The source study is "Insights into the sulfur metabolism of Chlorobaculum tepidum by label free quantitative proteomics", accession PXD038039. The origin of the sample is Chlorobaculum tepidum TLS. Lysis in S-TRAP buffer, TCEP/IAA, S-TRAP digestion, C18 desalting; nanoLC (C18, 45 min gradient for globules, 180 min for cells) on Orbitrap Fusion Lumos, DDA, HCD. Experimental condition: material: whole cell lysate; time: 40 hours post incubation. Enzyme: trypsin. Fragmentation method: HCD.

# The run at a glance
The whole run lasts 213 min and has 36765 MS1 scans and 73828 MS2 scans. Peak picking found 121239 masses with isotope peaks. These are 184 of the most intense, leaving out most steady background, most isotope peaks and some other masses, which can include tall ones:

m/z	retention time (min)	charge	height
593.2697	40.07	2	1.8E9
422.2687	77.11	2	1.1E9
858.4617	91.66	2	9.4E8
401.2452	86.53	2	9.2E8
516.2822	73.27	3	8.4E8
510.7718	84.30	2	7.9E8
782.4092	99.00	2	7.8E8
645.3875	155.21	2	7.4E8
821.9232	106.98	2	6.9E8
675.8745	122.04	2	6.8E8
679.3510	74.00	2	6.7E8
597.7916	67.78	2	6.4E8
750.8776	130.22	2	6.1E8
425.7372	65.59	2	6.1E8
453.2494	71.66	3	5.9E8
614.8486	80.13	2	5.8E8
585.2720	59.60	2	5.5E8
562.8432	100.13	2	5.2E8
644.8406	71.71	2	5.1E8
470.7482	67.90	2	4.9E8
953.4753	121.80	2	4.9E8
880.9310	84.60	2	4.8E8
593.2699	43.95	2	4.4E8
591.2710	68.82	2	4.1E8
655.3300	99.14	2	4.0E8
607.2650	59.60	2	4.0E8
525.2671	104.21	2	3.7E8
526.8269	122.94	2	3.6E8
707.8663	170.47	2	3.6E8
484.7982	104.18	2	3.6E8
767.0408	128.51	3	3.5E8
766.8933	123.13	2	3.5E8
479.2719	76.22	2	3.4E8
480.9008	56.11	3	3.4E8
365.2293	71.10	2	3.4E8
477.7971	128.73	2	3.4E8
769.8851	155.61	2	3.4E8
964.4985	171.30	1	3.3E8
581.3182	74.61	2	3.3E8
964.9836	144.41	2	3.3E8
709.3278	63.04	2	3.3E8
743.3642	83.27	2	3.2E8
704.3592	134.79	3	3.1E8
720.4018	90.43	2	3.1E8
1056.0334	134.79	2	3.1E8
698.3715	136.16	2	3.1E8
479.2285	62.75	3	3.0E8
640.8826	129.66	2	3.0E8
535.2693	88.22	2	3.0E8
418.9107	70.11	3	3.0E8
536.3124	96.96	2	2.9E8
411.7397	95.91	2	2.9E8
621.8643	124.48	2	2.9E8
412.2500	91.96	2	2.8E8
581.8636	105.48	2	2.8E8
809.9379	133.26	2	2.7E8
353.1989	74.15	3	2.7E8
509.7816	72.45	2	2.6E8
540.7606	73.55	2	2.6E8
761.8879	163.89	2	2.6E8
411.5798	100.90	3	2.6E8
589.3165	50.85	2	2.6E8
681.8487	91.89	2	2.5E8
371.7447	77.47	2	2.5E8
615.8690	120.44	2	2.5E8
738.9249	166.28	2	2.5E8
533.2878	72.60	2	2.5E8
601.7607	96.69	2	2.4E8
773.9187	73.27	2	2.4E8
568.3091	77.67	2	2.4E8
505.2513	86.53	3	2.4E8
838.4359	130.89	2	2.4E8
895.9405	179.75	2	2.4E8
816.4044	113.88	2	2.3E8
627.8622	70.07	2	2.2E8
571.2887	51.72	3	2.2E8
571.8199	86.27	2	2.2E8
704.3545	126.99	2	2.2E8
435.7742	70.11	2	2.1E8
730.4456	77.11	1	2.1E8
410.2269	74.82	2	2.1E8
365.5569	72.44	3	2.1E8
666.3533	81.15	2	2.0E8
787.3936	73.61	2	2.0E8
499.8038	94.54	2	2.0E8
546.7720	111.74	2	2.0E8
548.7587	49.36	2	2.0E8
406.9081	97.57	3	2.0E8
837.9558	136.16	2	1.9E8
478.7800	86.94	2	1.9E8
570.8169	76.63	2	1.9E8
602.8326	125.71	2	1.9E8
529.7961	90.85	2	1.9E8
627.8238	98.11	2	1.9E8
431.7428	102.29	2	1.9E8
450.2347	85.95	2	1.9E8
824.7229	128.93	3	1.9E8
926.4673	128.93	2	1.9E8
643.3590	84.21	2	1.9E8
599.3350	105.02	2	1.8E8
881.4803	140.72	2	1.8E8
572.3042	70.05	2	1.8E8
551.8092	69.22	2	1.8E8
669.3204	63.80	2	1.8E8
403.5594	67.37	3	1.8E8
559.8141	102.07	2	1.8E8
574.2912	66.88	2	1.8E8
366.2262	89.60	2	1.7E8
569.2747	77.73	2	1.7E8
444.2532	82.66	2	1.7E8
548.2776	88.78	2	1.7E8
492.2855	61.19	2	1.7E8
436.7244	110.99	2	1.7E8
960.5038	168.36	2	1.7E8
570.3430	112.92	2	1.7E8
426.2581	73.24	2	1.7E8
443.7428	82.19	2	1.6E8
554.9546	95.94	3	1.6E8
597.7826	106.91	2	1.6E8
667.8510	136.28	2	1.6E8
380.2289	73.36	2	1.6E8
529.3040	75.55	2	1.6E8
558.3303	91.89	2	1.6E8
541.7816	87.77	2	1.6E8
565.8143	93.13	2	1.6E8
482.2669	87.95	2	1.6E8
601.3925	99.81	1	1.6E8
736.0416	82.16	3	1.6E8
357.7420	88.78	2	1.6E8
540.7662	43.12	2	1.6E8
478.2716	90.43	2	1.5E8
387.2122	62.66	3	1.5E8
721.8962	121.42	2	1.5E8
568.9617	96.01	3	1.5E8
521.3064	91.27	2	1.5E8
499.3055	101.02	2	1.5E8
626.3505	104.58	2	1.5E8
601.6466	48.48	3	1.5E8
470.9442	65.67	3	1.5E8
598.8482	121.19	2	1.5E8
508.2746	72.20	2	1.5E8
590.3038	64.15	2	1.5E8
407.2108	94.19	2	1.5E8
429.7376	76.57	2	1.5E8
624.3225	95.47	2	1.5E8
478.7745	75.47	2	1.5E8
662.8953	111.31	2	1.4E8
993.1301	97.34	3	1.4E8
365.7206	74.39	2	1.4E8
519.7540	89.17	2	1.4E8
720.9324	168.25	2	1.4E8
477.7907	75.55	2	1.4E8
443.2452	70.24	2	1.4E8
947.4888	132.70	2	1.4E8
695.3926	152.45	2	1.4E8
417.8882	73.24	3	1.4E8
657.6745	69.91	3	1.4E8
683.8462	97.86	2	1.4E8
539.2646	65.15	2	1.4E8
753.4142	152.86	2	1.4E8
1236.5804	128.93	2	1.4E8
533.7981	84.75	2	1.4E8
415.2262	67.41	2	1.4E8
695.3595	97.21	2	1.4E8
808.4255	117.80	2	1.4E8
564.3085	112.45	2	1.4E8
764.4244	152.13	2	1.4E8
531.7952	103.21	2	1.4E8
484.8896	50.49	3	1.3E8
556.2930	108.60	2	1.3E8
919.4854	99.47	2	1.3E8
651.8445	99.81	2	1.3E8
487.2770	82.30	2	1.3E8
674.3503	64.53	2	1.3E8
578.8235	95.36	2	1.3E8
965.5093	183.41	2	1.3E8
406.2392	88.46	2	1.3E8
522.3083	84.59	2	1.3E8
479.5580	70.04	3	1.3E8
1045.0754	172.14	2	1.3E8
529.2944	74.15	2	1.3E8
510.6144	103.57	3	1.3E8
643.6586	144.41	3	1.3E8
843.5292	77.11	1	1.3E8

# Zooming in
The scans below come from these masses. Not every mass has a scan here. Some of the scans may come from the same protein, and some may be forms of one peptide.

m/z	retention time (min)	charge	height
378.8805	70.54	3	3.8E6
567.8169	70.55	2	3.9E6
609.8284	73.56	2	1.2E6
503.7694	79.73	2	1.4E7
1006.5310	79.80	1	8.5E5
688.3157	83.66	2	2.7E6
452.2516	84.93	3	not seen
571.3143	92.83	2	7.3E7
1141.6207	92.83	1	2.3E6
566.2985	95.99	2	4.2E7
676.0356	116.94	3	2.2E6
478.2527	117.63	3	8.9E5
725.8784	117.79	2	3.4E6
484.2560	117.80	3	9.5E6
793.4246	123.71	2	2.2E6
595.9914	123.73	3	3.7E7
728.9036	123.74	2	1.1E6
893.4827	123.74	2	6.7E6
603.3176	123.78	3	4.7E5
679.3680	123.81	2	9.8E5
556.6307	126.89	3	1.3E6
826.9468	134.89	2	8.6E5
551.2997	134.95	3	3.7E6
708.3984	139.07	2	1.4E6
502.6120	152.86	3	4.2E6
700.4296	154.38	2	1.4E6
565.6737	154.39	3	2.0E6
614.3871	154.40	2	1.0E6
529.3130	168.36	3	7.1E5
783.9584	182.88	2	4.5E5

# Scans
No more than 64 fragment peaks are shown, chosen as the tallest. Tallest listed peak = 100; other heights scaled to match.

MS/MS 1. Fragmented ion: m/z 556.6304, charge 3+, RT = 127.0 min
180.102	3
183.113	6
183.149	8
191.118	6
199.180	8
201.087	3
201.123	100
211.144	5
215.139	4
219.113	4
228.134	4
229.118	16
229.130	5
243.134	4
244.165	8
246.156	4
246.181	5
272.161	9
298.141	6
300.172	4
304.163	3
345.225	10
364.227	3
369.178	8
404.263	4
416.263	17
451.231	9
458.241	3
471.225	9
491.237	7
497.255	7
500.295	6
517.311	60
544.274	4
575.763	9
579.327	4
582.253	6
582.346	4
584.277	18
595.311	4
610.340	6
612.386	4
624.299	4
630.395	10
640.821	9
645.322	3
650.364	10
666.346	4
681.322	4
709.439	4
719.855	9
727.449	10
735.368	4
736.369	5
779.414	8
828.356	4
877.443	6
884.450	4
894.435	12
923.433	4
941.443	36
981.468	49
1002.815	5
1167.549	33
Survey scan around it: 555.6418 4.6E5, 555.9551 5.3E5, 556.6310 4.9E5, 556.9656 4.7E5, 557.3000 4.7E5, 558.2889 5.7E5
ID: LM[Oxidation]VHISEDPLTAVAR
Probability: 99%
Protein: Cell shape-determining protein MreB (mreB-1, Q8KEY5)
Peak annotations: y2 at 246.156 | y3 at 345.225 | y4 at 416.263 | y5 at 517.311 | y6 at 630.395 | y7 at 727.449 | y7^2 at 364.227 | b4 at 497.255 | b5 at 610.340 | b8 at 941.443 | b8^2 at 471.225 | y2-NH3 at 229.130 | y6-H2O at 612.386 | y7-H2O at 709.439 | b8-CH4SO at 877.443 | b8-H2O at 923.433 | a5 at 582.346 | int(TAV) at 272.161
Likely co-fragmented peptide: DISAIWSDEAKFER (3+), giving b2 at 229.118 | y2 at 304.163 | y3 at 451.231 | y4 at 579.327 | y5 at 650.364 | y7 at 894.435 | y8 at 981.468 | y9 at 1167.549

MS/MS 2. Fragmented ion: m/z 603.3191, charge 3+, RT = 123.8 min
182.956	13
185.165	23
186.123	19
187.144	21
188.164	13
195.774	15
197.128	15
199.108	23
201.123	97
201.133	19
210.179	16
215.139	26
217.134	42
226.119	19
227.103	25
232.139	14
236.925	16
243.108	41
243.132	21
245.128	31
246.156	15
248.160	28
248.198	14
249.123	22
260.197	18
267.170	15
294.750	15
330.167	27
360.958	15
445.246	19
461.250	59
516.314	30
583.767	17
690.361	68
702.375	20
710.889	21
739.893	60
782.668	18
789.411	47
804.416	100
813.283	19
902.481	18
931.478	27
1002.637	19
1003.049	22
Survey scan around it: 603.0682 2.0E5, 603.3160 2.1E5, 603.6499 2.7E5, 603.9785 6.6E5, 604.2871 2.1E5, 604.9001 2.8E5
ID: SLEVTKPELSADILDR plus a sodium ion in place of a proton (+21.982 Da), site not determined
Probability: 40%
Protein: Cell shape-determining protein MreB (mreB-1, Q8KEY5), if the peptide is right
Peak annotations: y4 at 516.314 | y6 at 702.375 | y7 at 789.411 | y8 at 902.481 | y12^2 at 690.361 | y13^2 at 739.893 | y14^2 at 804.416 | b2 at 201.123 | b3 at 330.167

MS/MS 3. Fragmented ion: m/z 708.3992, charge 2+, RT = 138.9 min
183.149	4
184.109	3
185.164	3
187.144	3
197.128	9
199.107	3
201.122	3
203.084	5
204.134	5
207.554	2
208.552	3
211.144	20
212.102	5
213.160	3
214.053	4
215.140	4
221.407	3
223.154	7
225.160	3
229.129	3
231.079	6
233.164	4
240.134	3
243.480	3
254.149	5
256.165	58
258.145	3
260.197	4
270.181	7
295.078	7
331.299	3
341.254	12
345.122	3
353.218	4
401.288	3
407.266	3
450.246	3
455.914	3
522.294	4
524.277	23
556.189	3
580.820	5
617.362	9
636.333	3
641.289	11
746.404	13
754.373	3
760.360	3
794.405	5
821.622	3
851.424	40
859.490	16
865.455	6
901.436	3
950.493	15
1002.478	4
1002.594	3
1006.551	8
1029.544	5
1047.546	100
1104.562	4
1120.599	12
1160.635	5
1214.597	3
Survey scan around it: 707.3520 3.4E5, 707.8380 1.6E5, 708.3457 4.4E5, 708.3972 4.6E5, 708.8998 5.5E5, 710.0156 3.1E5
ID: VGVLPVGSANDFLK
Probability: 99%
Protein: BmrU protein (bmrU, Q8KC59)
Peak annotations: y2 at 260.197 | y3 at 407.266 | y4 at 522.294 | y5 at 636.333 | y7 at 794.405 | y8 at 851.424 | y9 at 950.493 | y10 at 1047.546 | y10^2 at 524.277 | y11 at 1160.635 | y11^2 at 580.820 | b3 at 256.165 | y10-H2O at 1029.544 | int(LP-CO) at 183.149 | int(VL-CO) at 185.164 | int(PV) at 197.128 | int(LP) at 211.144 | int(VL) at 213.160 | int(PVG) at 254.149 | int(GVL) at 270.181

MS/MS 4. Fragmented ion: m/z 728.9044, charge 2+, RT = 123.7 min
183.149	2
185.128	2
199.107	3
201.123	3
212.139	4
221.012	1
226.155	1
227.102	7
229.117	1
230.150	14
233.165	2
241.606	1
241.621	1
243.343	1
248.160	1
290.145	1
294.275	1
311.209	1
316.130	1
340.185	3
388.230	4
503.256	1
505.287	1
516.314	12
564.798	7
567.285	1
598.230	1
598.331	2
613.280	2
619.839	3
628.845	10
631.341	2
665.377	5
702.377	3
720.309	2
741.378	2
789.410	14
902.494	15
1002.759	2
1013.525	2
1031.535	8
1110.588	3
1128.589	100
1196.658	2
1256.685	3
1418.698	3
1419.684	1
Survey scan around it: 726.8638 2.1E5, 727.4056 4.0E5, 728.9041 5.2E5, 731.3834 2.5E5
ID: VTKPELSADILDR
Probability: 99%
Protein: Cell shape-determining protein MreB (mreB-1, Q8KEY5)
Peak annotations: y2 at 290.145 | y4 at 516.314 | y5 at 631.341 | y6 at 702.377 | y7 at 789.410 | y8 at 902.494 | y9 at 1031.535 | y10 at 1128.589 | y10^2 at 564.798 | y11 at 1256.685 | y11^2 at 628.845 | b2 at 201.123 | y9-H2O at 1013.525 | y10-H2O at 1110.588 | y11-H2O^2 at 619.839 | b3-H2O at 311.209 | int(PE-CO) at 199.107 | int(TK-H2O) at 212.139 | int(KP) at 226.155 | int(PE) at 227.102 | int(DI) at 229.117 | int(TK) at 230.150 | int(PEL) at 340.185 | int(PELSAD) at 613.280

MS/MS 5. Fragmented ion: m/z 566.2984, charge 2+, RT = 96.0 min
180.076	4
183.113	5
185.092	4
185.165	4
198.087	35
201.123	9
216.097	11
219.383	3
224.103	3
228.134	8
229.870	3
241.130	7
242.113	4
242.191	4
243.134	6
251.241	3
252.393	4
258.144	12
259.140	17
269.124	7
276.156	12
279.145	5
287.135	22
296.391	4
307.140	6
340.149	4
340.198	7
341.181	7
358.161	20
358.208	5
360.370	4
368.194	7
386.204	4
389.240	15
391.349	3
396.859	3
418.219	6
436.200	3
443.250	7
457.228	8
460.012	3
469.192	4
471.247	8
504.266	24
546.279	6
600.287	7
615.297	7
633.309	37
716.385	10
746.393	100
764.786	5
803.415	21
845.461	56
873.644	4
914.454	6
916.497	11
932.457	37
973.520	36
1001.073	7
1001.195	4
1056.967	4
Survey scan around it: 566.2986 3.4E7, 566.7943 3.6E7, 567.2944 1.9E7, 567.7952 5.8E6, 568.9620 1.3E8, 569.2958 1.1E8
ID: GTGAVLEDLEK
Probability: 99%
Protein: Cell shape-determining protein MreB (mreB-1, Q8KEY5)
Peak annotations: y2 at 276.156 | y3 at 389.240 | y4 at 504.266 | y5 at 633.309 | y6 at 746.393 | y7 at 845.461 | y8 at 916.497 | y9 at 973.520 | b3 at 216.097 | b4 at 287.135 | b5 at 386.204 | y2-H2O at 258.144 | y5-H2O at 615.297 | b3-H2O at 198.087 | b4-H2O at 269.124 | b5-H2O at 368.194 | a4 at 259.140 | a5 at 358.208 | int(GAV) at 228.134 | int(LE) at 243.134 | int(LED-H2O) at 340.149 | int(LED) at 358.161 | int(VLED) at 457.228 | int(LEDL) at 471.247

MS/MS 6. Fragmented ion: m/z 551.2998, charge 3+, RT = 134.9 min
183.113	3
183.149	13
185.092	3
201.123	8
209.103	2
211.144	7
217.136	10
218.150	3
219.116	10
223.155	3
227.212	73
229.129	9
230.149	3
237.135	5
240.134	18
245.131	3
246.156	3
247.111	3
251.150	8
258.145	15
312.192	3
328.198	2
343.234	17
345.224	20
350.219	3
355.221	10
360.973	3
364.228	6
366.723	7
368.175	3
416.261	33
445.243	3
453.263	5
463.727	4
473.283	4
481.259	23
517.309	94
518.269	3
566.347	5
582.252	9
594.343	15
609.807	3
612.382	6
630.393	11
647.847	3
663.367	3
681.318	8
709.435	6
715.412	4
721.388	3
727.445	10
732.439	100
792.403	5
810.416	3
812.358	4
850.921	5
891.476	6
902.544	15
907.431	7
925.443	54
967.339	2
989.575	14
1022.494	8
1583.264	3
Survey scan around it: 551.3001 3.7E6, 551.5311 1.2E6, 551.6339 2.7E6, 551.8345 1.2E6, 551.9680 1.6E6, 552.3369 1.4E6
Relative to scan 1, this peptide measures about 15.99 Da lighter. The peaks in common include scan 1's y2, y3, y4, y5, y6, y7 and y7^2. Moved by the same mass: that scan's b4 to 481.259, b5 to 594.343, b8 to 925.443.
ID: LMVHISEDPLTAVAR
Probability: 99%
Protein: Cell shape-determining protein MreB (mreB-1, Q8KEY5)
Peak annotations: y2 at 246.156 | y3 at 345.224 | y4 at 416.261 | y5 at 517.309 | y6 at 630.393 | y7 at 727.445 | y7^2 at 364.228 | b2 at 245.131 | b4 at 481.259 | b5 at 594.343 | b7 at 810.416 | b8 at 925.443 | b9 at 1022.494 | y2-NH3 at 229.129 | y3-NH3 at 328.198 | y6-H2O at 612.382 | y7-H2O at 709.435 | y7-H2O^2 at 355.221 | b6-H2O at 663.367 | b7-H2O at 792.403 | b8-H2O at 907.431 | b11-H2O^2 at 609.807 | a2 at 217.136 | a4 at 453.263 | a5 at 566.347 | int(PL-CO) at 183.149 | int(PL) at 211.144 | int(HI-CO) at 223.155 | int(VH) at 237.135 | int(HI) at 251.150 | int(PLT) at 312.192 | int(VHI) at 350.219 | int(MVH) at 368.175
Likely co-fragmented peptide: ISGIPAYLLR (2+), giving b2 at 201.123 | b3 at 258.145 | y6 at 732.439 | y8 at 902.544 | y9 at 989.575

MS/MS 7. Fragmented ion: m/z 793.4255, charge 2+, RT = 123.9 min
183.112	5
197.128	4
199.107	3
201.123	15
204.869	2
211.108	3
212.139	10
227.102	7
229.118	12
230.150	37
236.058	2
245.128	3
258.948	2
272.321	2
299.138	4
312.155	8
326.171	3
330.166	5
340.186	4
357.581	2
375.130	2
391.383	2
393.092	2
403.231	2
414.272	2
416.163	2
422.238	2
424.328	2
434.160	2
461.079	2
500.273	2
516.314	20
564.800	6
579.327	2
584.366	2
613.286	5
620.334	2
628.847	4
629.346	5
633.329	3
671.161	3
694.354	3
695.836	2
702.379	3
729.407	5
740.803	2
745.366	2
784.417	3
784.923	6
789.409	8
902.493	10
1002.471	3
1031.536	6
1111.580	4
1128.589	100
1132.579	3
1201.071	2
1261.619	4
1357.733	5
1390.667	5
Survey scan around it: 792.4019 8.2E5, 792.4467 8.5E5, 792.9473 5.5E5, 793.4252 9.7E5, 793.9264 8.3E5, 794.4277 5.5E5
Compared with scan 4, the neutral mass is about 129.04 Da heavier. The two peak together, so the shorter may have broken off the longer in the ion source. Shared peaks include scan 4's y4, y6, y7, y8, y9, y10, y10^2 and y11^2. Moved by the same mass: that scan's b2 to 330.166 (b3 here).
ID: EVTKPELSADILDR
Probability: 99%
Protein: Cell shape-determining protein MreB (mreB-1, Q8KEY5)
Peak annotations: y3 at 403.231 | y4 at 516.314 | y6 at 702.379 | y7 at 789.409 | y8 at 902.493 | y9 at 1031.536 | y10 at 1128.589 | y10^2 at 564.800 | y11^2 at 628.847 | y12 at 1357.733 | b2 at 229.118 | b3 at 330.166 | y11-NH3^2 at 620.334 | b2-H2O at 211.108 | b3-H2O at 312.155 | a2 at 201.123 | parent-H2O^2 at 784.417 | int(PE-CO) at 199.107 | int(TK-H2O) at 212.139 | int(PE) at 227.102 | int(TK) at 230.150 | int(PEL) at 340.186 | int(PELSAD) at 613.286 | y11^2 M+1 at 629.346

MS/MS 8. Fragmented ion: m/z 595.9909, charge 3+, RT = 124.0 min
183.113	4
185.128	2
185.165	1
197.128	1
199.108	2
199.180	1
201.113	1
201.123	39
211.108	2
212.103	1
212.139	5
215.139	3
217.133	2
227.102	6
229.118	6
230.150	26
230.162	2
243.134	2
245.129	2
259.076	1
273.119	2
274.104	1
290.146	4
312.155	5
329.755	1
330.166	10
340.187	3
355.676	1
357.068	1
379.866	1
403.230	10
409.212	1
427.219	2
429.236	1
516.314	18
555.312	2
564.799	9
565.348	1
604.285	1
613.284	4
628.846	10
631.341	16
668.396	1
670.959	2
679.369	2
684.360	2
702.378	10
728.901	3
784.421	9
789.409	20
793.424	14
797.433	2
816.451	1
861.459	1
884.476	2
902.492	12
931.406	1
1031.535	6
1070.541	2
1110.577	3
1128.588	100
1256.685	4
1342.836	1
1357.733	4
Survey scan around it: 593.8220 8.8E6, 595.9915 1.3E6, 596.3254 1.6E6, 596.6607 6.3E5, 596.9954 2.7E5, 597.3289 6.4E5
Compared with scan 7, the neutral mass is about 200.11 Da heavier. The two peak together, so the shorter may have broken off the longer in the ion source. The peaks in common include scan 7's y6, y7, y8, y9, y10, y10^2, y11^2 and y12. Shifted by that mass: scan 7's b2 to 429.236 (b4 here).
ID: SLEVTKPELSADILDR
Probability: 99%
Protein: Cell shape-determining protein MreB (mreB-1, Q8KEY5)
Peak annotations: y2 at 290.146 | y3 at 403.230 | y4 at 516.314 | y5 at 631.341 | y6 at 702.378 | y7 at 789.409 | y8 at 902.492 | y9 at 1031.535 | y10 at 1128.588 | y10^2 at 564.799 | y11 at 1256.685 | y11^2 at 628.846 | y12 at 1357.733 | y12^2 at 679.369 | y13^2 at 728.901 | y14^2 at 793.424 | b2 at 201.123 | b3 at 330.166 | b4 at 429.236 | b8 at 884.476 | y2-NH3 at 273.119 | y10-H2O at 1110.577 | y14-H2O^2 at 784.421 | b2-H2O at 183.113 | b3-H2O at 312.155 | int(PE-CO) at 199.108 | int(EV-H2O) at 211.108 | int(TK-H2O) at 212.139 | int(LE-CO) at 215.139 | int(PE) at 227.102 | int(EV) at 229.118 | int(TK) at 230.150 | int(LE) at 243.134 | int(SAD) at 274.104 | int(PEL) at 340.187 | int(PELS) at 427.219 | int(PELSAD) at 613.284

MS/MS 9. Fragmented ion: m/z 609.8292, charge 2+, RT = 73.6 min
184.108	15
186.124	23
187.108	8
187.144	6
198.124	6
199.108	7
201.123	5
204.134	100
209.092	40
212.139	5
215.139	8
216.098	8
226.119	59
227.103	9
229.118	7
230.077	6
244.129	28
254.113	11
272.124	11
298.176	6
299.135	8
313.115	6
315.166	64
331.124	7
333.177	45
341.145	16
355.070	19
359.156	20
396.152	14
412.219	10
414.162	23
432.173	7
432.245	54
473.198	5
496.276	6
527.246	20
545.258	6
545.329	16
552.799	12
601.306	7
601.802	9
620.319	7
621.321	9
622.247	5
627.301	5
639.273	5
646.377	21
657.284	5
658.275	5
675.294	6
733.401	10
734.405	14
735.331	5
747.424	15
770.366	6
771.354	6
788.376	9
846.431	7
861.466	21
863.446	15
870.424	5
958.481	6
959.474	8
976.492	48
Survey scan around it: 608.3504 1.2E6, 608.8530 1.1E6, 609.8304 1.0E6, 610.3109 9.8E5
ID: LDKELTMNVR
Probability: 90%
Protein: Cell shape-determining protein MreB (mreB-1, Q8KEY5)
Peak annotations: y5 at 620.319 | y6 at 733.401 | b2 at 229.118 | a2 at 201.123 | parent-NH3^2 at 601.306

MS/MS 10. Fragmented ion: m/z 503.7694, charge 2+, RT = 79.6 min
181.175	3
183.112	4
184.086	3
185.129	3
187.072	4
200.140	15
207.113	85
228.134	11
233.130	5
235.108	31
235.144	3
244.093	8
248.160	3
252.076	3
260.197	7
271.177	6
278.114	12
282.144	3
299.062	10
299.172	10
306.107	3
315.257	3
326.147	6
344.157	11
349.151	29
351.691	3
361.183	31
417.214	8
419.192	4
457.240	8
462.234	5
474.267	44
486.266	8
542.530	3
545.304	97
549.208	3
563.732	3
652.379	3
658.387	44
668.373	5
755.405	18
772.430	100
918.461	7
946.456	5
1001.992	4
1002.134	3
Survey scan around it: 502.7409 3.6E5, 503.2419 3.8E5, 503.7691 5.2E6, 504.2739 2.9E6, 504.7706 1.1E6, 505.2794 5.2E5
ID: AYNLAIGER
Probability: 99%
Protein: Cell shape-determining protein MreB (mreB-1, Q8KEY5)
Peak annotations: y3 at 361.183 | y4 at 474.267 | y5 at 545.304 | y6 at 658.387 | y7 at 772.430 | b2 at 235.108 | b3 at 349.151 | b4 at 462.234 | y3-NH3 at 344.157 | y4-NH3 at 457.240 | y7-NH3 at 755.405 | y8-NH3 at 918.461 | a2 at 207.113 | int(LA) at 185.129 | int(GE) at 187.072 | int(NL-CO) at 200.140 | int(NL) at 228.134 | int(YN) at 278.114 | int(NLA) at 299.172

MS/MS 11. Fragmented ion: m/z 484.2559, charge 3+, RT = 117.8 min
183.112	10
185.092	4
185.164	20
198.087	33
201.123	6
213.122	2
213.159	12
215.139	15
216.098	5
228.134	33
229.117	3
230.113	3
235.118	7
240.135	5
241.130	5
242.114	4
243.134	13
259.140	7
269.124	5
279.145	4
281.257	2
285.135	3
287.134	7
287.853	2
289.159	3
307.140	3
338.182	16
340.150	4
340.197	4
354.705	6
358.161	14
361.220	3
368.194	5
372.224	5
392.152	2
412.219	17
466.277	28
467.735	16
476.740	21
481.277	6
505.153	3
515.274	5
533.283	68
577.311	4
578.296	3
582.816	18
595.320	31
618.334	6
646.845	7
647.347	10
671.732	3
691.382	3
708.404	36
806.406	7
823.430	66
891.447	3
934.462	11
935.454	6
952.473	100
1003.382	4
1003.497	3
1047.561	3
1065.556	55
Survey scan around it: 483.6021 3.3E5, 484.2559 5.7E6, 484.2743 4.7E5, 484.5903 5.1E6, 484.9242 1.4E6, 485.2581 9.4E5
Against scan 5, this peptide measures about 319.16 Da heavier. Shared peaks include that scan's b3 and b4. Moved by the same mass: scan 5's y2 to 595.320 (y4 here), y3 to 708.404 (y5 here), y4 to 823.430 (y6 here), y5 to 952.473 (y7 here), y6 to 1065.556 (y8 here).
ID: GTGAVLEDLEKYR
Probability: 99%
Protein: Cell shape-determining protein MreB (mreB-1, Q8KEY5)
Peak annotations: y2 at 338.182 | y3 at 466.277 | y4 at 595.320 | y5 at 708.404 | y5^2 at 354.705 | y6 at 823.430 | y6^2 at 412.219 | y7 at 952.473 | y7^2 at 476.740 | y8 at 1065.556 | y8^2 at 533.283 | y9^2 at 582.816 | y10^2 at 618.334 | y11^2 at 646.845 | b3 at 216.098 | b4 at 287.134 | y4-H2O at 577.311 | y4-NH3 at 578.296 | y4-H2O^2 at 289.159 | y5-NH3 at 691.382 | y6-NH3 at 806.406 | y7-H2O at 934.462 | y7-NH3 at 935.454 | y7-H2O^2 at 467.735 | b3-H2O at 198.087 | b4-H2O at 269.124 | b5-H2O at 368.194 | b6-H2O at 481.277 | a4 at 259.140 | int(VL-CO) at 185.164 | int(DL-CO) at 201.123 | int(VL) at 213.159 | int(LE-CO) at 215.139 | int(GAV) at 228.134 | int(DL) at 229.117 | int(TGA) at 230.113 | int(LE) at 243.134 | int(LED-H2O) at 340.150 | int(LED) at 358.161 | y11^2 M+1 at 647.347

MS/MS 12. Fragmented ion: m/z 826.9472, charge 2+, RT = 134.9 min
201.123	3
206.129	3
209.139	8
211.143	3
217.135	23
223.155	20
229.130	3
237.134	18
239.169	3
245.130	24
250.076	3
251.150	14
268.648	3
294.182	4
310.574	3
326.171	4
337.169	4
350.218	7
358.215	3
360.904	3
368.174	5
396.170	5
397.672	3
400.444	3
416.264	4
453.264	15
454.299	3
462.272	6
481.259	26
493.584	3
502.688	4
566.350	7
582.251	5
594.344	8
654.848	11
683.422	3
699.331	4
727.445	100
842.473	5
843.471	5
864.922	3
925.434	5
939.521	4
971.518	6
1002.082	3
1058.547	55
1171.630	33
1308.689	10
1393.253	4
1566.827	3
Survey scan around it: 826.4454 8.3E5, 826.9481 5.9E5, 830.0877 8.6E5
ID: LMVHISEDPLTAVAR at M+1
Probability: 99%
Protein: Cell shape-determining protein MreB (mreB-1, Q8KEY5)
Peak annotations: y4 at 416.264 | y7 at 727.445 | y8 at 842.473 | y9 at 971.518 | y10 at 1058.547 | y11 at 1171.630 | y12 at 1308.689 | y12^2 at 654.848 | b2 at 245.130 | b4 at 481.259 | b5 at 594.344 | y2-NH3 at 229.130 | a2 at 217.135 | a4 at 453.264 | a5 at 566.350 | int(IS) at 201.123 | int(VH-CO) at 209.139 | int(PL) at 211.143 | int(HI-CO) at 223.155 | int(VH) at 237.134 | int(HI) at 251.150 | int(DPL) at 326.171 | int(VHI) at 350.218 | int(MVH) at 368.174 | y8 M+1 at 843.471

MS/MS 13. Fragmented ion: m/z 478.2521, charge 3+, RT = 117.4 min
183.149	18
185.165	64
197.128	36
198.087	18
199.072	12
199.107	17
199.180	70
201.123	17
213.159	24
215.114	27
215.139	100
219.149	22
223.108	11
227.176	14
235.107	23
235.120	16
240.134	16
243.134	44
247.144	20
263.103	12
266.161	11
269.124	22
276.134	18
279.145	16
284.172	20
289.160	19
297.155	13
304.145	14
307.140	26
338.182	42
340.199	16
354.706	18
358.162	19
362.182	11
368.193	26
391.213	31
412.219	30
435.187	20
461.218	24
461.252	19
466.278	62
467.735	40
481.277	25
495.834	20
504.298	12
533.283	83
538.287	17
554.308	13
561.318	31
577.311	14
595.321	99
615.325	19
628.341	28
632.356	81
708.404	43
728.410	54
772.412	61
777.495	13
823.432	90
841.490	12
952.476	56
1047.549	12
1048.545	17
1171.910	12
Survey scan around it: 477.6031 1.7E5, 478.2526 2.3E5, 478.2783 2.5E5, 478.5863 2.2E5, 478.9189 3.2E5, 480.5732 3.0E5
Relative to scan 11, the neutral mass is about 18.01 Da lighter. The peaks in common include scan 11's y3, y4, y5, y5^2, y6, y6^2, y7 and y8^2. Moved by the same mass: scan 11's b3 to 198.087, b4 to 269.124.
ID: GT[Dehydrated]GAVLEDLEKYR
Probability: 80%
Protein: Cell shape-determining protein MreB (mreB-1, Q8KEY5), if the peptide is right
Peak annotations: y2 at 338.182 | y3 at 466.278 | y4 at 595.321 | y5 at 708.404 | y5^2 at 354.706 | y6 at 823.432 | y6^2 at 412.219 | y7 at 952.476 | y8^2 at 533.283 | b3 at 198.087 | b4 at 269.124 | b5 at 368.193 | b6 at 481.277 | y4-H2O at 577.311 | y4-H2O^2 at 289.160 | y7-H2O^2 at 467.735 | y8-H2O at 1047.549 | a5 at 340.199 | int(LED) at 358.162

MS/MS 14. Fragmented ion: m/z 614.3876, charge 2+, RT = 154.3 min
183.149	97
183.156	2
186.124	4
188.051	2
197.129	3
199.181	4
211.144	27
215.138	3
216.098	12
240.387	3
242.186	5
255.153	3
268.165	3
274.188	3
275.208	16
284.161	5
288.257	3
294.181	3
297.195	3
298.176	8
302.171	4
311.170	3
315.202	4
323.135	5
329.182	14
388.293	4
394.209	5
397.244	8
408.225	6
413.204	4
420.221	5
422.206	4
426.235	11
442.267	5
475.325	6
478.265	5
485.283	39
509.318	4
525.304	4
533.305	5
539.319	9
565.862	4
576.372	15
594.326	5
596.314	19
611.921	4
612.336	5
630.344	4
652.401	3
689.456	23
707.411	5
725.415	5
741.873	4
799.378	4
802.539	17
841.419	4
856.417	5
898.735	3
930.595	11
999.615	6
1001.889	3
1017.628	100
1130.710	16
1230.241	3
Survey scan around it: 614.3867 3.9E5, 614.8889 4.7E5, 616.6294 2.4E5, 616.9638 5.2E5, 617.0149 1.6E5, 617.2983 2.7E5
ID: PISQIITSIKK
Probability: 99%
Protein: Cell shape-determining protein MreB (mreB-1, Q8KEY5)
Peak annotations: y2 at 275.208 | y3 at 388.293 | y4 at 475.325 | y5 at 576.372 | y6 at 689.456 | y7 at 802.539 | y8 at 930.595 | y9 at 1017.628 | y9^2 at 509.318 | y10 at 1130.710 | y10^2 at 565.862 | b2 at 211.144 | b3 at 298.176 | b4 at 426.235 | b5 at 539.319 | b6 at 652.401 | y9-H2O at 999.615 | b4-H2O at 408.225 | a2 at 183.149 | int(IT-H2O) at 197.129 | int(IT) at 215.138 | int(SQ) at 216.098 | int(IK) at 242.186 | int(ITS-H2O) at 284.161 | int(ITS) at 302.171 | int(ISQ-H2O) at 311.170 | int(ISQ) at 329.182 | int(ISQI) at 442.267

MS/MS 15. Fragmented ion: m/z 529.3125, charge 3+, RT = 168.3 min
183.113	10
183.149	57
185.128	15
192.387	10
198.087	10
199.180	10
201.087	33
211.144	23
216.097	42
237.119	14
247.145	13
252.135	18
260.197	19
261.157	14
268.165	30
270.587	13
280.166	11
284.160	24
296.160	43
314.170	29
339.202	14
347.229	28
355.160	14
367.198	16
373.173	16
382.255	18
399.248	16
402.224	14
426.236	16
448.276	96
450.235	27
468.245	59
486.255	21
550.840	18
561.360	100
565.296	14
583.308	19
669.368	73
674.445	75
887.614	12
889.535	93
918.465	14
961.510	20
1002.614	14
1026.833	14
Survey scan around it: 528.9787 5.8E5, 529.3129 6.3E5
ID: EAIATPISQIITSIK at M+1
Probability: 99%
Protein: Cell shape-determining protein MreB (mreB-1, Q8KEY5)
Peak annotations: y2 at 260.197 | y3 at 347.229 | y4 at 448.276 | y5 at 561.360 | y6 at 674.445 | y8 at 889.535 | y9 at 1002.614 | b2 at 201.087 | b3 at 314.170 | b5 at 486.255 | b6 at 583.308 | b3-H2O at 296.160 | b4-H2O at 367.198 | b5-H2O at 468.245 | b6-H2O at 565.296 | int(PI-CO) at 183.149 | int(AI) at 185.128 | int(SQ-H2O) at 198.087 | int(PI) at 211.144 | int(SQ) at 216.097 | int(PISQ) at 426.236

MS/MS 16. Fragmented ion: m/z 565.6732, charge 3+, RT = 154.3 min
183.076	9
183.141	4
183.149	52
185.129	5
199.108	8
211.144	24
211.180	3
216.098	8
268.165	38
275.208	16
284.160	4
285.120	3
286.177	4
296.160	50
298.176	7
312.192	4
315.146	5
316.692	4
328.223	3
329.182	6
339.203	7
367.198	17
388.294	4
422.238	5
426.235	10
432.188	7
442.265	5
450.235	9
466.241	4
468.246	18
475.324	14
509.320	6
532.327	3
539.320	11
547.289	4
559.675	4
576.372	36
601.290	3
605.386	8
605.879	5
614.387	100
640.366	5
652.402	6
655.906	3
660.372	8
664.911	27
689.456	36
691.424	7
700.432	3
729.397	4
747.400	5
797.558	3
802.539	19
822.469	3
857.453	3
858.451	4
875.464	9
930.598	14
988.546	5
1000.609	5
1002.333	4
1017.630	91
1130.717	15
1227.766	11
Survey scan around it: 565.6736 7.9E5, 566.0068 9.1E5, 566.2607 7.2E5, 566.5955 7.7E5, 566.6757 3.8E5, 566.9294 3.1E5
Against scan 14, the neutral mass is about 467.24 Da heavier. The two peak together, so the shorter may have broken off the longer in the ion source. Recurring here: scan 14's y4, y5, y6, y7, y8, y9, y9^2 and y10.
ID: [Glu->pyro-Glu]-EAIATPISQIITSIKK
Probability: 70%
Protein: Cell shape-determining protein MreB (mreB-1, Q8KEY5), if the peptide is right
Peak annotations: y2 at 275.208 | y3 at 388.294 | y4 at 475.324 | y5 at 576.372 | y6 at 689.456 | y7 at 802.539 | y8 at 930.598 | y9 at 1017.630 | y9^2 at 509.320 | y10 at 1130.717 | y11 at 1227.766 | y11^2 at 614.387 | y12^2 at 664.911 | y13^2 at 700.432 | b2 at 183.076 | b3 at 296.160 | b4 at 367.198 | b5 at 468.246 | y9-NH3 at 1000.609 | y11-H2O^2 at 605.386 | y11-NH3^2 at 605.879 | y12-H2O^2 at 655.906 | y13-H2O^2 at 691.424 | b5-H2O at 450.235 | b6-H2O at 547.289 | b7-H2O at 660.372 | b8-H2O at 747.400 | b9-H2O at 875.464 | b10-H2O at 988.546 | a3 at 268.165 | a4 at 339.203 | parent-H2O^3 at 559.675 | int(PI-CO) at 183.149 | int(AI) at 185.129 | int(TP) at 199.108 | int(PI) at 211.144 | int(SQ) at 216.098 | int(IAT) at 286.177 | int(PIS) at 298.176 | int(TPI) at 312.192 | int(IIT) at 328.223 | int(ISQ) at 329.182 | int(PISQ) at 426.235 | int(ISQI) at 442.265 | int(PISQI) at 539.320 | int(PISQII) at 652.402

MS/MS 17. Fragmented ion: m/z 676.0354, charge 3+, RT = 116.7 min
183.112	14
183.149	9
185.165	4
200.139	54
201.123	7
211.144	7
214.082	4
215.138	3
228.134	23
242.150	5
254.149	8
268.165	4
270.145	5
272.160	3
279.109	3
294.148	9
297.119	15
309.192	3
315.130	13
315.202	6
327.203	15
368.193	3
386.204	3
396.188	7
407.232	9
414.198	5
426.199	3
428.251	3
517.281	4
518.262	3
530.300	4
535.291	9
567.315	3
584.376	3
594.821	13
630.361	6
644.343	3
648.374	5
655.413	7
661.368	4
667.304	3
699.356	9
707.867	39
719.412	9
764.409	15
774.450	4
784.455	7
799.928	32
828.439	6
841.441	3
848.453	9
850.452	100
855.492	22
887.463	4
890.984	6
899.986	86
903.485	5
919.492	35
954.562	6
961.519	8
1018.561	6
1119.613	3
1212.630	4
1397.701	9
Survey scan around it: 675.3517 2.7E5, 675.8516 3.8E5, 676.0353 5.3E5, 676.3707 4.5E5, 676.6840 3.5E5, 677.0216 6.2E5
ID: NLVTALPEEREINSATIR
Probability: 99%
Protein: Cell shape-determining protein MreB (mreB-1, Q8KEY5)
Peak annotations: y6 at 661.368 | y7 at 774.450 | y8 at 903.485 | y9^2 at 530.300 | y10^2 at 594.821 | y12^2 at 707.867 | y13^2 at 764.409 | y14^2 at 799.928 | y15^2 at 850.452 | y16^2 at 899.986 | b2 at 228.134 | b3 at 327.203 | b4 at 428.251 | y12-NH3 at 1397.701 | y12-NH3^2 at 699.356 | y15-H2O^2 at 841.441 | y16-H2O^2 at 890.984 | b3-H2O at 309.192 | a2 at 200.139 | int(VT-H2O) at 183.112 | int(LP-CO) at 183.149 | int(VT) at 201.123 | int(LP) at 211.144 | int(TI) at 215.138 | int(VTA-H2O) at 254.149 | int(VTA) at 272.160 | int(INSA) at 386.204
Likely co-fragmented peptide: IM[Oxidation]KDIEANPLAADPAFPAK (3+), giving y3 at 315.202 | y6 at 630.361 | y9 at 887.463 | b11 at 1212.630

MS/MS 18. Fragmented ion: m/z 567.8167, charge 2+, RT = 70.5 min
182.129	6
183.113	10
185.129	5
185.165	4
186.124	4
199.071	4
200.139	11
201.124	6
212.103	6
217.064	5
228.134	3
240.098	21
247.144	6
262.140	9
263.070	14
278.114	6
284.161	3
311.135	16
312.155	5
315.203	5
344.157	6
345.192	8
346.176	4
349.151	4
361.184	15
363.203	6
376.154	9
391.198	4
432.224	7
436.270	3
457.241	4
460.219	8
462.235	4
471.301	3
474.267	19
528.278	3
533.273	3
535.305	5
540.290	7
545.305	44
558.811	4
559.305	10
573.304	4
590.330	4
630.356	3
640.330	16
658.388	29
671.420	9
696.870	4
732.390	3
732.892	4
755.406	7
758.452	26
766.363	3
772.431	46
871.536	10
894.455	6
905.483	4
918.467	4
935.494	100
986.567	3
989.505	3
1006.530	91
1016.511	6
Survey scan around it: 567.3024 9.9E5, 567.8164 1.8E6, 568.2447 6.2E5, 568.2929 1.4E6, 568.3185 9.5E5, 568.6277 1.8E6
Against scan 10, the neutral mass is about 128.09 Da heavier. Shared peaks include that scan's y3, y4, y5, y6 and y7. Shifted by that mass: scan 10's b2 to 363.203 (b3 here), b4 to 590.330 (b5 here).
ID: KAYNLAIGER
Probability: 99%
Protein: Cell shape-determining protein MreB (mreB-1, Q8KEY5)
Peak annotations: y3 at 361.184 | y4 at 474.267 | y5 at 545.305 | y6 at 658.388 | y7 at 772.431 | y8 at 935.494 | y9 at 1006.530 | b2 at 200.139 | b3 at 363.203 | b5 at 590.330 | y3-NH3 at 344.157 | y4-NH3 at 457.241 | y5-NH3 at 528.278 | y7-NH3 at 755.406 | y8-NH3 at 918.467 | y9-NH3 at 989.505 | b2-H2O at 182.129 | b2-NH3 at 183.113 | b3-H2O at 345.192 | b3-NH3 at 346.176 | b4-NH3 at 460.219 | b5-NH3 at 573.304 | parent-H2O^2 at 558.811 | parent-NH3^2 at 559.305 | int(LA) at 185.129 | int(NL) at 228.134 | int(YN) at 278.114 | int(AYN) at 349.151 | int(YNL) at 391.198 | int(AYNL) at 462.235
Likely co-fragmented peptide: M[Oxidation]DLSSLRPAK (2+), giving b2 at 263.070 | y3 at 315.203 | b3 at 376.154 | y4 at 471.301 | y6 at 671.420 | y7 at 758.452 | y8 at 871.536 | y9 at 986.567

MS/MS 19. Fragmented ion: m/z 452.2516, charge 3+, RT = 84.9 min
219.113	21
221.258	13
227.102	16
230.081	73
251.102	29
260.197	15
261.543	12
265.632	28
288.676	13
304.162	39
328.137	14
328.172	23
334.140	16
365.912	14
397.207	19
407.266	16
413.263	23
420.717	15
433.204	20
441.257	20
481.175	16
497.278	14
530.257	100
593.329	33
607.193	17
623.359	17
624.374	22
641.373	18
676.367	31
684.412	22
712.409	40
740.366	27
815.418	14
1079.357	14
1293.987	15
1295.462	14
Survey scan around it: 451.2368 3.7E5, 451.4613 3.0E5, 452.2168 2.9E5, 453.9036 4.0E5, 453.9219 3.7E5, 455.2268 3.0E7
ID: GRNLVTALPEER
Probability: 99%
Protein: Cell shape-determining protein MreB (mreB-1, Q8KEY5)
Peak annotations: y2 at 304.162 | y3 at 433.204 | y4 at 530.257 | y4^2 at 265.632 | y7 at 815.418 | b3 at 328.172 | b4 at 441.257 | b6 at 641.373 | b7 at 712.409 | b6-H2O at 623.359 | a4 at 413.263 | a7 at 684.412

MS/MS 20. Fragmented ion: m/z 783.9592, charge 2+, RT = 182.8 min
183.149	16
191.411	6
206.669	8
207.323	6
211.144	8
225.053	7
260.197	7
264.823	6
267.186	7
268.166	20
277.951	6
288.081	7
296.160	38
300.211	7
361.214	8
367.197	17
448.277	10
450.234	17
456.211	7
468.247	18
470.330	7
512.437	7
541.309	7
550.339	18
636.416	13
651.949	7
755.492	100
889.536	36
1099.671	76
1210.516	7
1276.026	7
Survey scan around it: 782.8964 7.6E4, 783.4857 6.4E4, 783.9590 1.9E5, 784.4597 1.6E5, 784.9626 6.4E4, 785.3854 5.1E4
ID: [Glu->pyro-Glu]-EAIATPISQIITSIK
Probability: 40%
Protein: Cell shape-determining protein MreB (mreB-1, Q8KEY5), if the peptide is right
Peak annotations: y2 at 260.197 | y4 at 448.277 | y8 at 889.536 | y10 at 1099.671 | y10^2 at 550.339 | b3 at 296.160 | b4 at 367.197 | b5 at 468.247 | b5-H2O at 450.234 | a3 at 268.166 | int(PI-CO) at 183.149 | int(PI) at 211.144

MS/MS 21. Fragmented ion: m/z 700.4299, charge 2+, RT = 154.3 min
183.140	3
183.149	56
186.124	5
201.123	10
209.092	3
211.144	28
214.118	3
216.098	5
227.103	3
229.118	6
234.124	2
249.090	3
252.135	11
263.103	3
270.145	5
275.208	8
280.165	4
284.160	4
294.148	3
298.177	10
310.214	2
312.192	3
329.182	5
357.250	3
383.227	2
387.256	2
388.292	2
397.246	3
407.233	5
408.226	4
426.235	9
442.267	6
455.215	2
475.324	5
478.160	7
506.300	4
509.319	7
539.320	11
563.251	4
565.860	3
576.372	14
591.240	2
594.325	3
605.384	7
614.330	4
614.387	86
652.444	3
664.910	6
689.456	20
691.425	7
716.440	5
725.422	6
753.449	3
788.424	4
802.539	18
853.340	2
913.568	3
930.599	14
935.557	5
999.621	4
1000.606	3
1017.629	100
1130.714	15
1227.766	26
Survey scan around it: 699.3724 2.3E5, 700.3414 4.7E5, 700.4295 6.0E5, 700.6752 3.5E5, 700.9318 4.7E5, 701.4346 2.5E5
Compared with scan 14, the neutral mass is about 172.08 Da heavier. The two peak together, so the shorter may have broken off the longer in the ion source. The peaks in common include that scan's y5, y6, y7, y8, y9, y9^2, y10 and y10^2. Shifted by that mass: that scan's b2 to 383.227 (b4 here).
ID: ATPISQIITSIKK
Probability: 99%
Protein: Cell shape-determining protein MreB (mreB-1, Q8KEY5)
Peak annotations: y2 at 275.208 | y3 at 388.292 | y4 at 475.324 | y5 at 576.372 | y6 at 689.456 | y7 at 802.539 | y8 at 930.599 | y9 at 1017.629 | y9^2 at 509.319 | y10 at 1130.714 | y10^2 at 565.860 | y11 at 1227.766 | y11^2 at 614.387 | y12^2 at 664.910 | b3 at 270.145 | b4 at 383.227 | y8-NH3 at 913.568 | y9-H2O at 999.621 | y9-NH3 at 1000.606 | y11-H2O^2 at 605.384 | b3-H2O at 252.135 | parent-H2O^2 at 691.425 | int(PI-CO) at 183.149 | int(IS) at 201.123 | int(PI) at 211.144 | int(SQ) at 216.098 | int(PIS-H2O) at 280.165 | int(PIS) at 298.177 | int(TPI) at 312.192 | int(ISQ) at 329.182 | int(PISQ) at 426.235 | int(ISQI) at 442.267 | int(PISQI) at 539.320

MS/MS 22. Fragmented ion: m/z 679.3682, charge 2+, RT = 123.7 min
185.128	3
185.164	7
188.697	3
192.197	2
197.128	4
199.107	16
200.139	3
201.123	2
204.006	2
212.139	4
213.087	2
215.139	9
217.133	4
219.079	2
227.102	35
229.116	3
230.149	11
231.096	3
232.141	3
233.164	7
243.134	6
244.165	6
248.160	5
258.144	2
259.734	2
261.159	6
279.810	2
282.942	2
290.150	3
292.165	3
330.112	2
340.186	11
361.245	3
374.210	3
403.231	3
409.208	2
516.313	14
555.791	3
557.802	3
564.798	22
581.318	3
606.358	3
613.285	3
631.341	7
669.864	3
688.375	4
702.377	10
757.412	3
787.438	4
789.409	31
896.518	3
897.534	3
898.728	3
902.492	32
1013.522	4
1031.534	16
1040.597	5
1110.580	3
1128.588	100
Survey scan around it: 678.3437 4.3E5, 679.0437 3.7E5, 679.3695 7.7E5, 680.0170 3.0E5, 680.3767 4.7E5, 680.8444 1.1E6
Compared with scan 4, this peptide measures about 99.07 Da lighter. The peaks in common include that scan's y4, y5, y6, y7, y8, y9, y10 and y10^2.
ID: TKPELSADILDR
Probability: 99%
Protein: Cell shape-determining protein MreB (mreB-1, Q8KEY5)
Peak annotations: y3 at 403.231 | y4 at 516.313 | y5 at 631.341 | y6 at 702.377 | y7 at 789.409 | y8 at 902.492 | y9 at 1031.534 | y10 at 1128.588 | y10^2 at 564.798 | b2 at 230.149 | y9-H2O at 1013.522 | y10-H2O at 1110.580 | y10-H2O^2 at 555.791 | b2-H2O at 212.139 | int(PE-CO) at 199.107 | int(LS) at 201.123 | int(EL-CO) at 215.139 | int(PE) at 227.102 | int(DI) at 229.116 | int(EL) at 243.134 | int(PEL) at 340.186 | int(PELSAD) at 613.285

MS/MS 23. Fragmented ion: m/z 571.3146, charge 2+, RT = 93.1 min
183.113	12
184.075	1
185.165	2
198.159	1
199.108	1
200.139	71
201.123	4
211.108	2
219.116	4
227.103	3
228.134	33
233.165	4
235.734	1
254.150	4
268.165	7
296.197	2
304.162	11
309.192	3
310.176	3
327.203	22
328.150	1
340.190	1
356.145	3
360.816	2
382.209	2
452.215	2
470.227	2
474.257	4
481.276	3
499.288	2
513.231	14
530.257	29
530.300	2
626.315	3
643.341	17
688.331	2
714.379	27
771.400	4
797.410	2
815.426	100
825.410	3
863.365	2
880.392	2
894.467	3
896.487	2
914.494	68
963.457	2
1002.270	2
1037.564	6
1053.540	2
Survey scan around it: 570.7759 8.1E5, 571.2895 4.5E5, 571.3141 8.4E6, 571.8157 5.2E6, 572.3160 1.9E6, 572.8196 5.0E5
Compared with scan 19, the neutral mass is about 213.12 Da lighter. Shared peaks include scan 19's y2, y4 and y7. Moved by the same mass: that scan's b4 to 228.134 (b2 here), b7 to 499.288 (b5 here).
ID: NLVTALPEER
Probability: 99%
Protein: Cell shape-determining protein MreB (mreB-1, Q8KEY5)
Peak annotations: y2 at 304.162 | y4 at 530.257 | y5 at 643.341 | y6 at 714.379 | y7 at 815.426 | y8 at 914.494 | b2 at 228.134 | b3 at 327.203 | b5 at 499.288 | y4-NH3 at 513.231 | y5-NH3 at 626.315 | y7-H2O at 797.410 | y8-H2O at 896.487 | b2-NH3 at 211.108 | b3-H2O at 309.192 | b3-NH3 at 310.176 | b5-H2O at 481.276 | a2 at 200.139 | int(VT-H2O) at 183.113 | int(PE-CO) at 199.108 | int(VT) at 201.123 | int(PE) at 227.103 | int(PEE) at 356.145

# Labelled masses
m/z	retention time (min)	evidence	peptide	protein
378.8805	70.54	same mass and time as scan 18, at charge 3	KAYNLAIGER	mreB-1
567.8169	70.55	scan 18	KAYNLAIGER	mreB-1
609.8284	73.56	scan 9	LDKELTMNVR	mreB-1
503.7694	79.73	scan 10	AYNLAIGER	mreB-1
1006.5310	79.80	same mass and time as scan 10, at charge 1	AYNLAIGER	mreB-1
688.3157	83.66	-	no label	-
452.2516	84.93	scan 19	GRNLVTALPEER	mreB-1
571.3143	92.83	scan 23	NLVTALPEER	mreB-1
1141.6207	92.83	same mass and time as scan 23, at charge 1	NLVTALPEER	mreB-1
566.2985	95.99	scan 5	GTGAVLEDLEK	mreB-1
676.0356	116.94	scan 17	NLVTALPEEREINSATIR	mreB-1
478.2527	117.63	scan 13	GT[Dehydrated]GAVLEDLEKYR (uncertain)	mreB-1, if the peptide is right
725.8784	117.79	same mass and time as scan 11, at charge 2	GTGAVLEDLEKYR	mreB-1
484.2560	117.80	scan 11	GTGAVLEDLEKYR	mreB-1
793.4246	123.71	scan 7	EVTKPELSADILDR	mreB-1
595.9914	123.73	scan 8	SLEVTKPELSADILDR	mreB-1
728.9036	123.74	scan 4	VTKPELSADILDR	mreB-1
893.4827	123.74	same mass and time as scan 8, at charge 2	SLEVTKPELSADILDR	mreB-1
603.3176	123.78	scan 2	SLEVTKPELSADILDR with a sodium ion in place of a proton (+21.982 Da); the site is not settled (only a guess)	mreB-1, if the peptide is right
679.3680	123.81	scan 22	TKPELSADILDR	mreB-1
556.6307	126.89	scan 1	LM[Oxidation]VHISEDPLTAVAR	mreB-1
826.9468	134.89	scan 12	LMVHISEDPLTAVAR at M+1	mreB-1
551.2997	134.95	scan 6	LMVHISEDPLTAVAR	mreB-1
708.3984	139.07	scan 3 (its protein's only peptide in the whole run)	VGVLPVGSANDFLK	bmrU (rests on one peptide)
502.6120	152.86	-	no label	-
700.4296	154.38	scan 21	ATPISQIITSIKK	mreB-1
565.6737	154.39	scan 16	[Glu->pyro-Glu]-EAIATPISQIITSIKK (uncertain)	mreB-1, if the peptide is right
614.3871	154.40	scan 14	PISQIITSIKK	mreB-1
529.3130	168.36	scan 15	EAIATPISQIITSIK at M+1	mreB-1
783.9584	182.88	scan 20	[Glu->pyro-Glu]-EAIATPISQIITSIK (only a guess)	mreB-1, if the peptide is right

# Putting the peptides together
- Scans 1, 4, 5, 6, 7, 8, 9, 10, 11, 12, 14, 15, 17, 18, 19, 21, 22 and 23: 16 peptides of Cell shape-determining protein MreB (mreB-1, Q8KEY5). These scans cover residues 197-206, 221-282 and 306-333 of its 342 residues. Scans 2, 13, 16 and 20 may belong here too.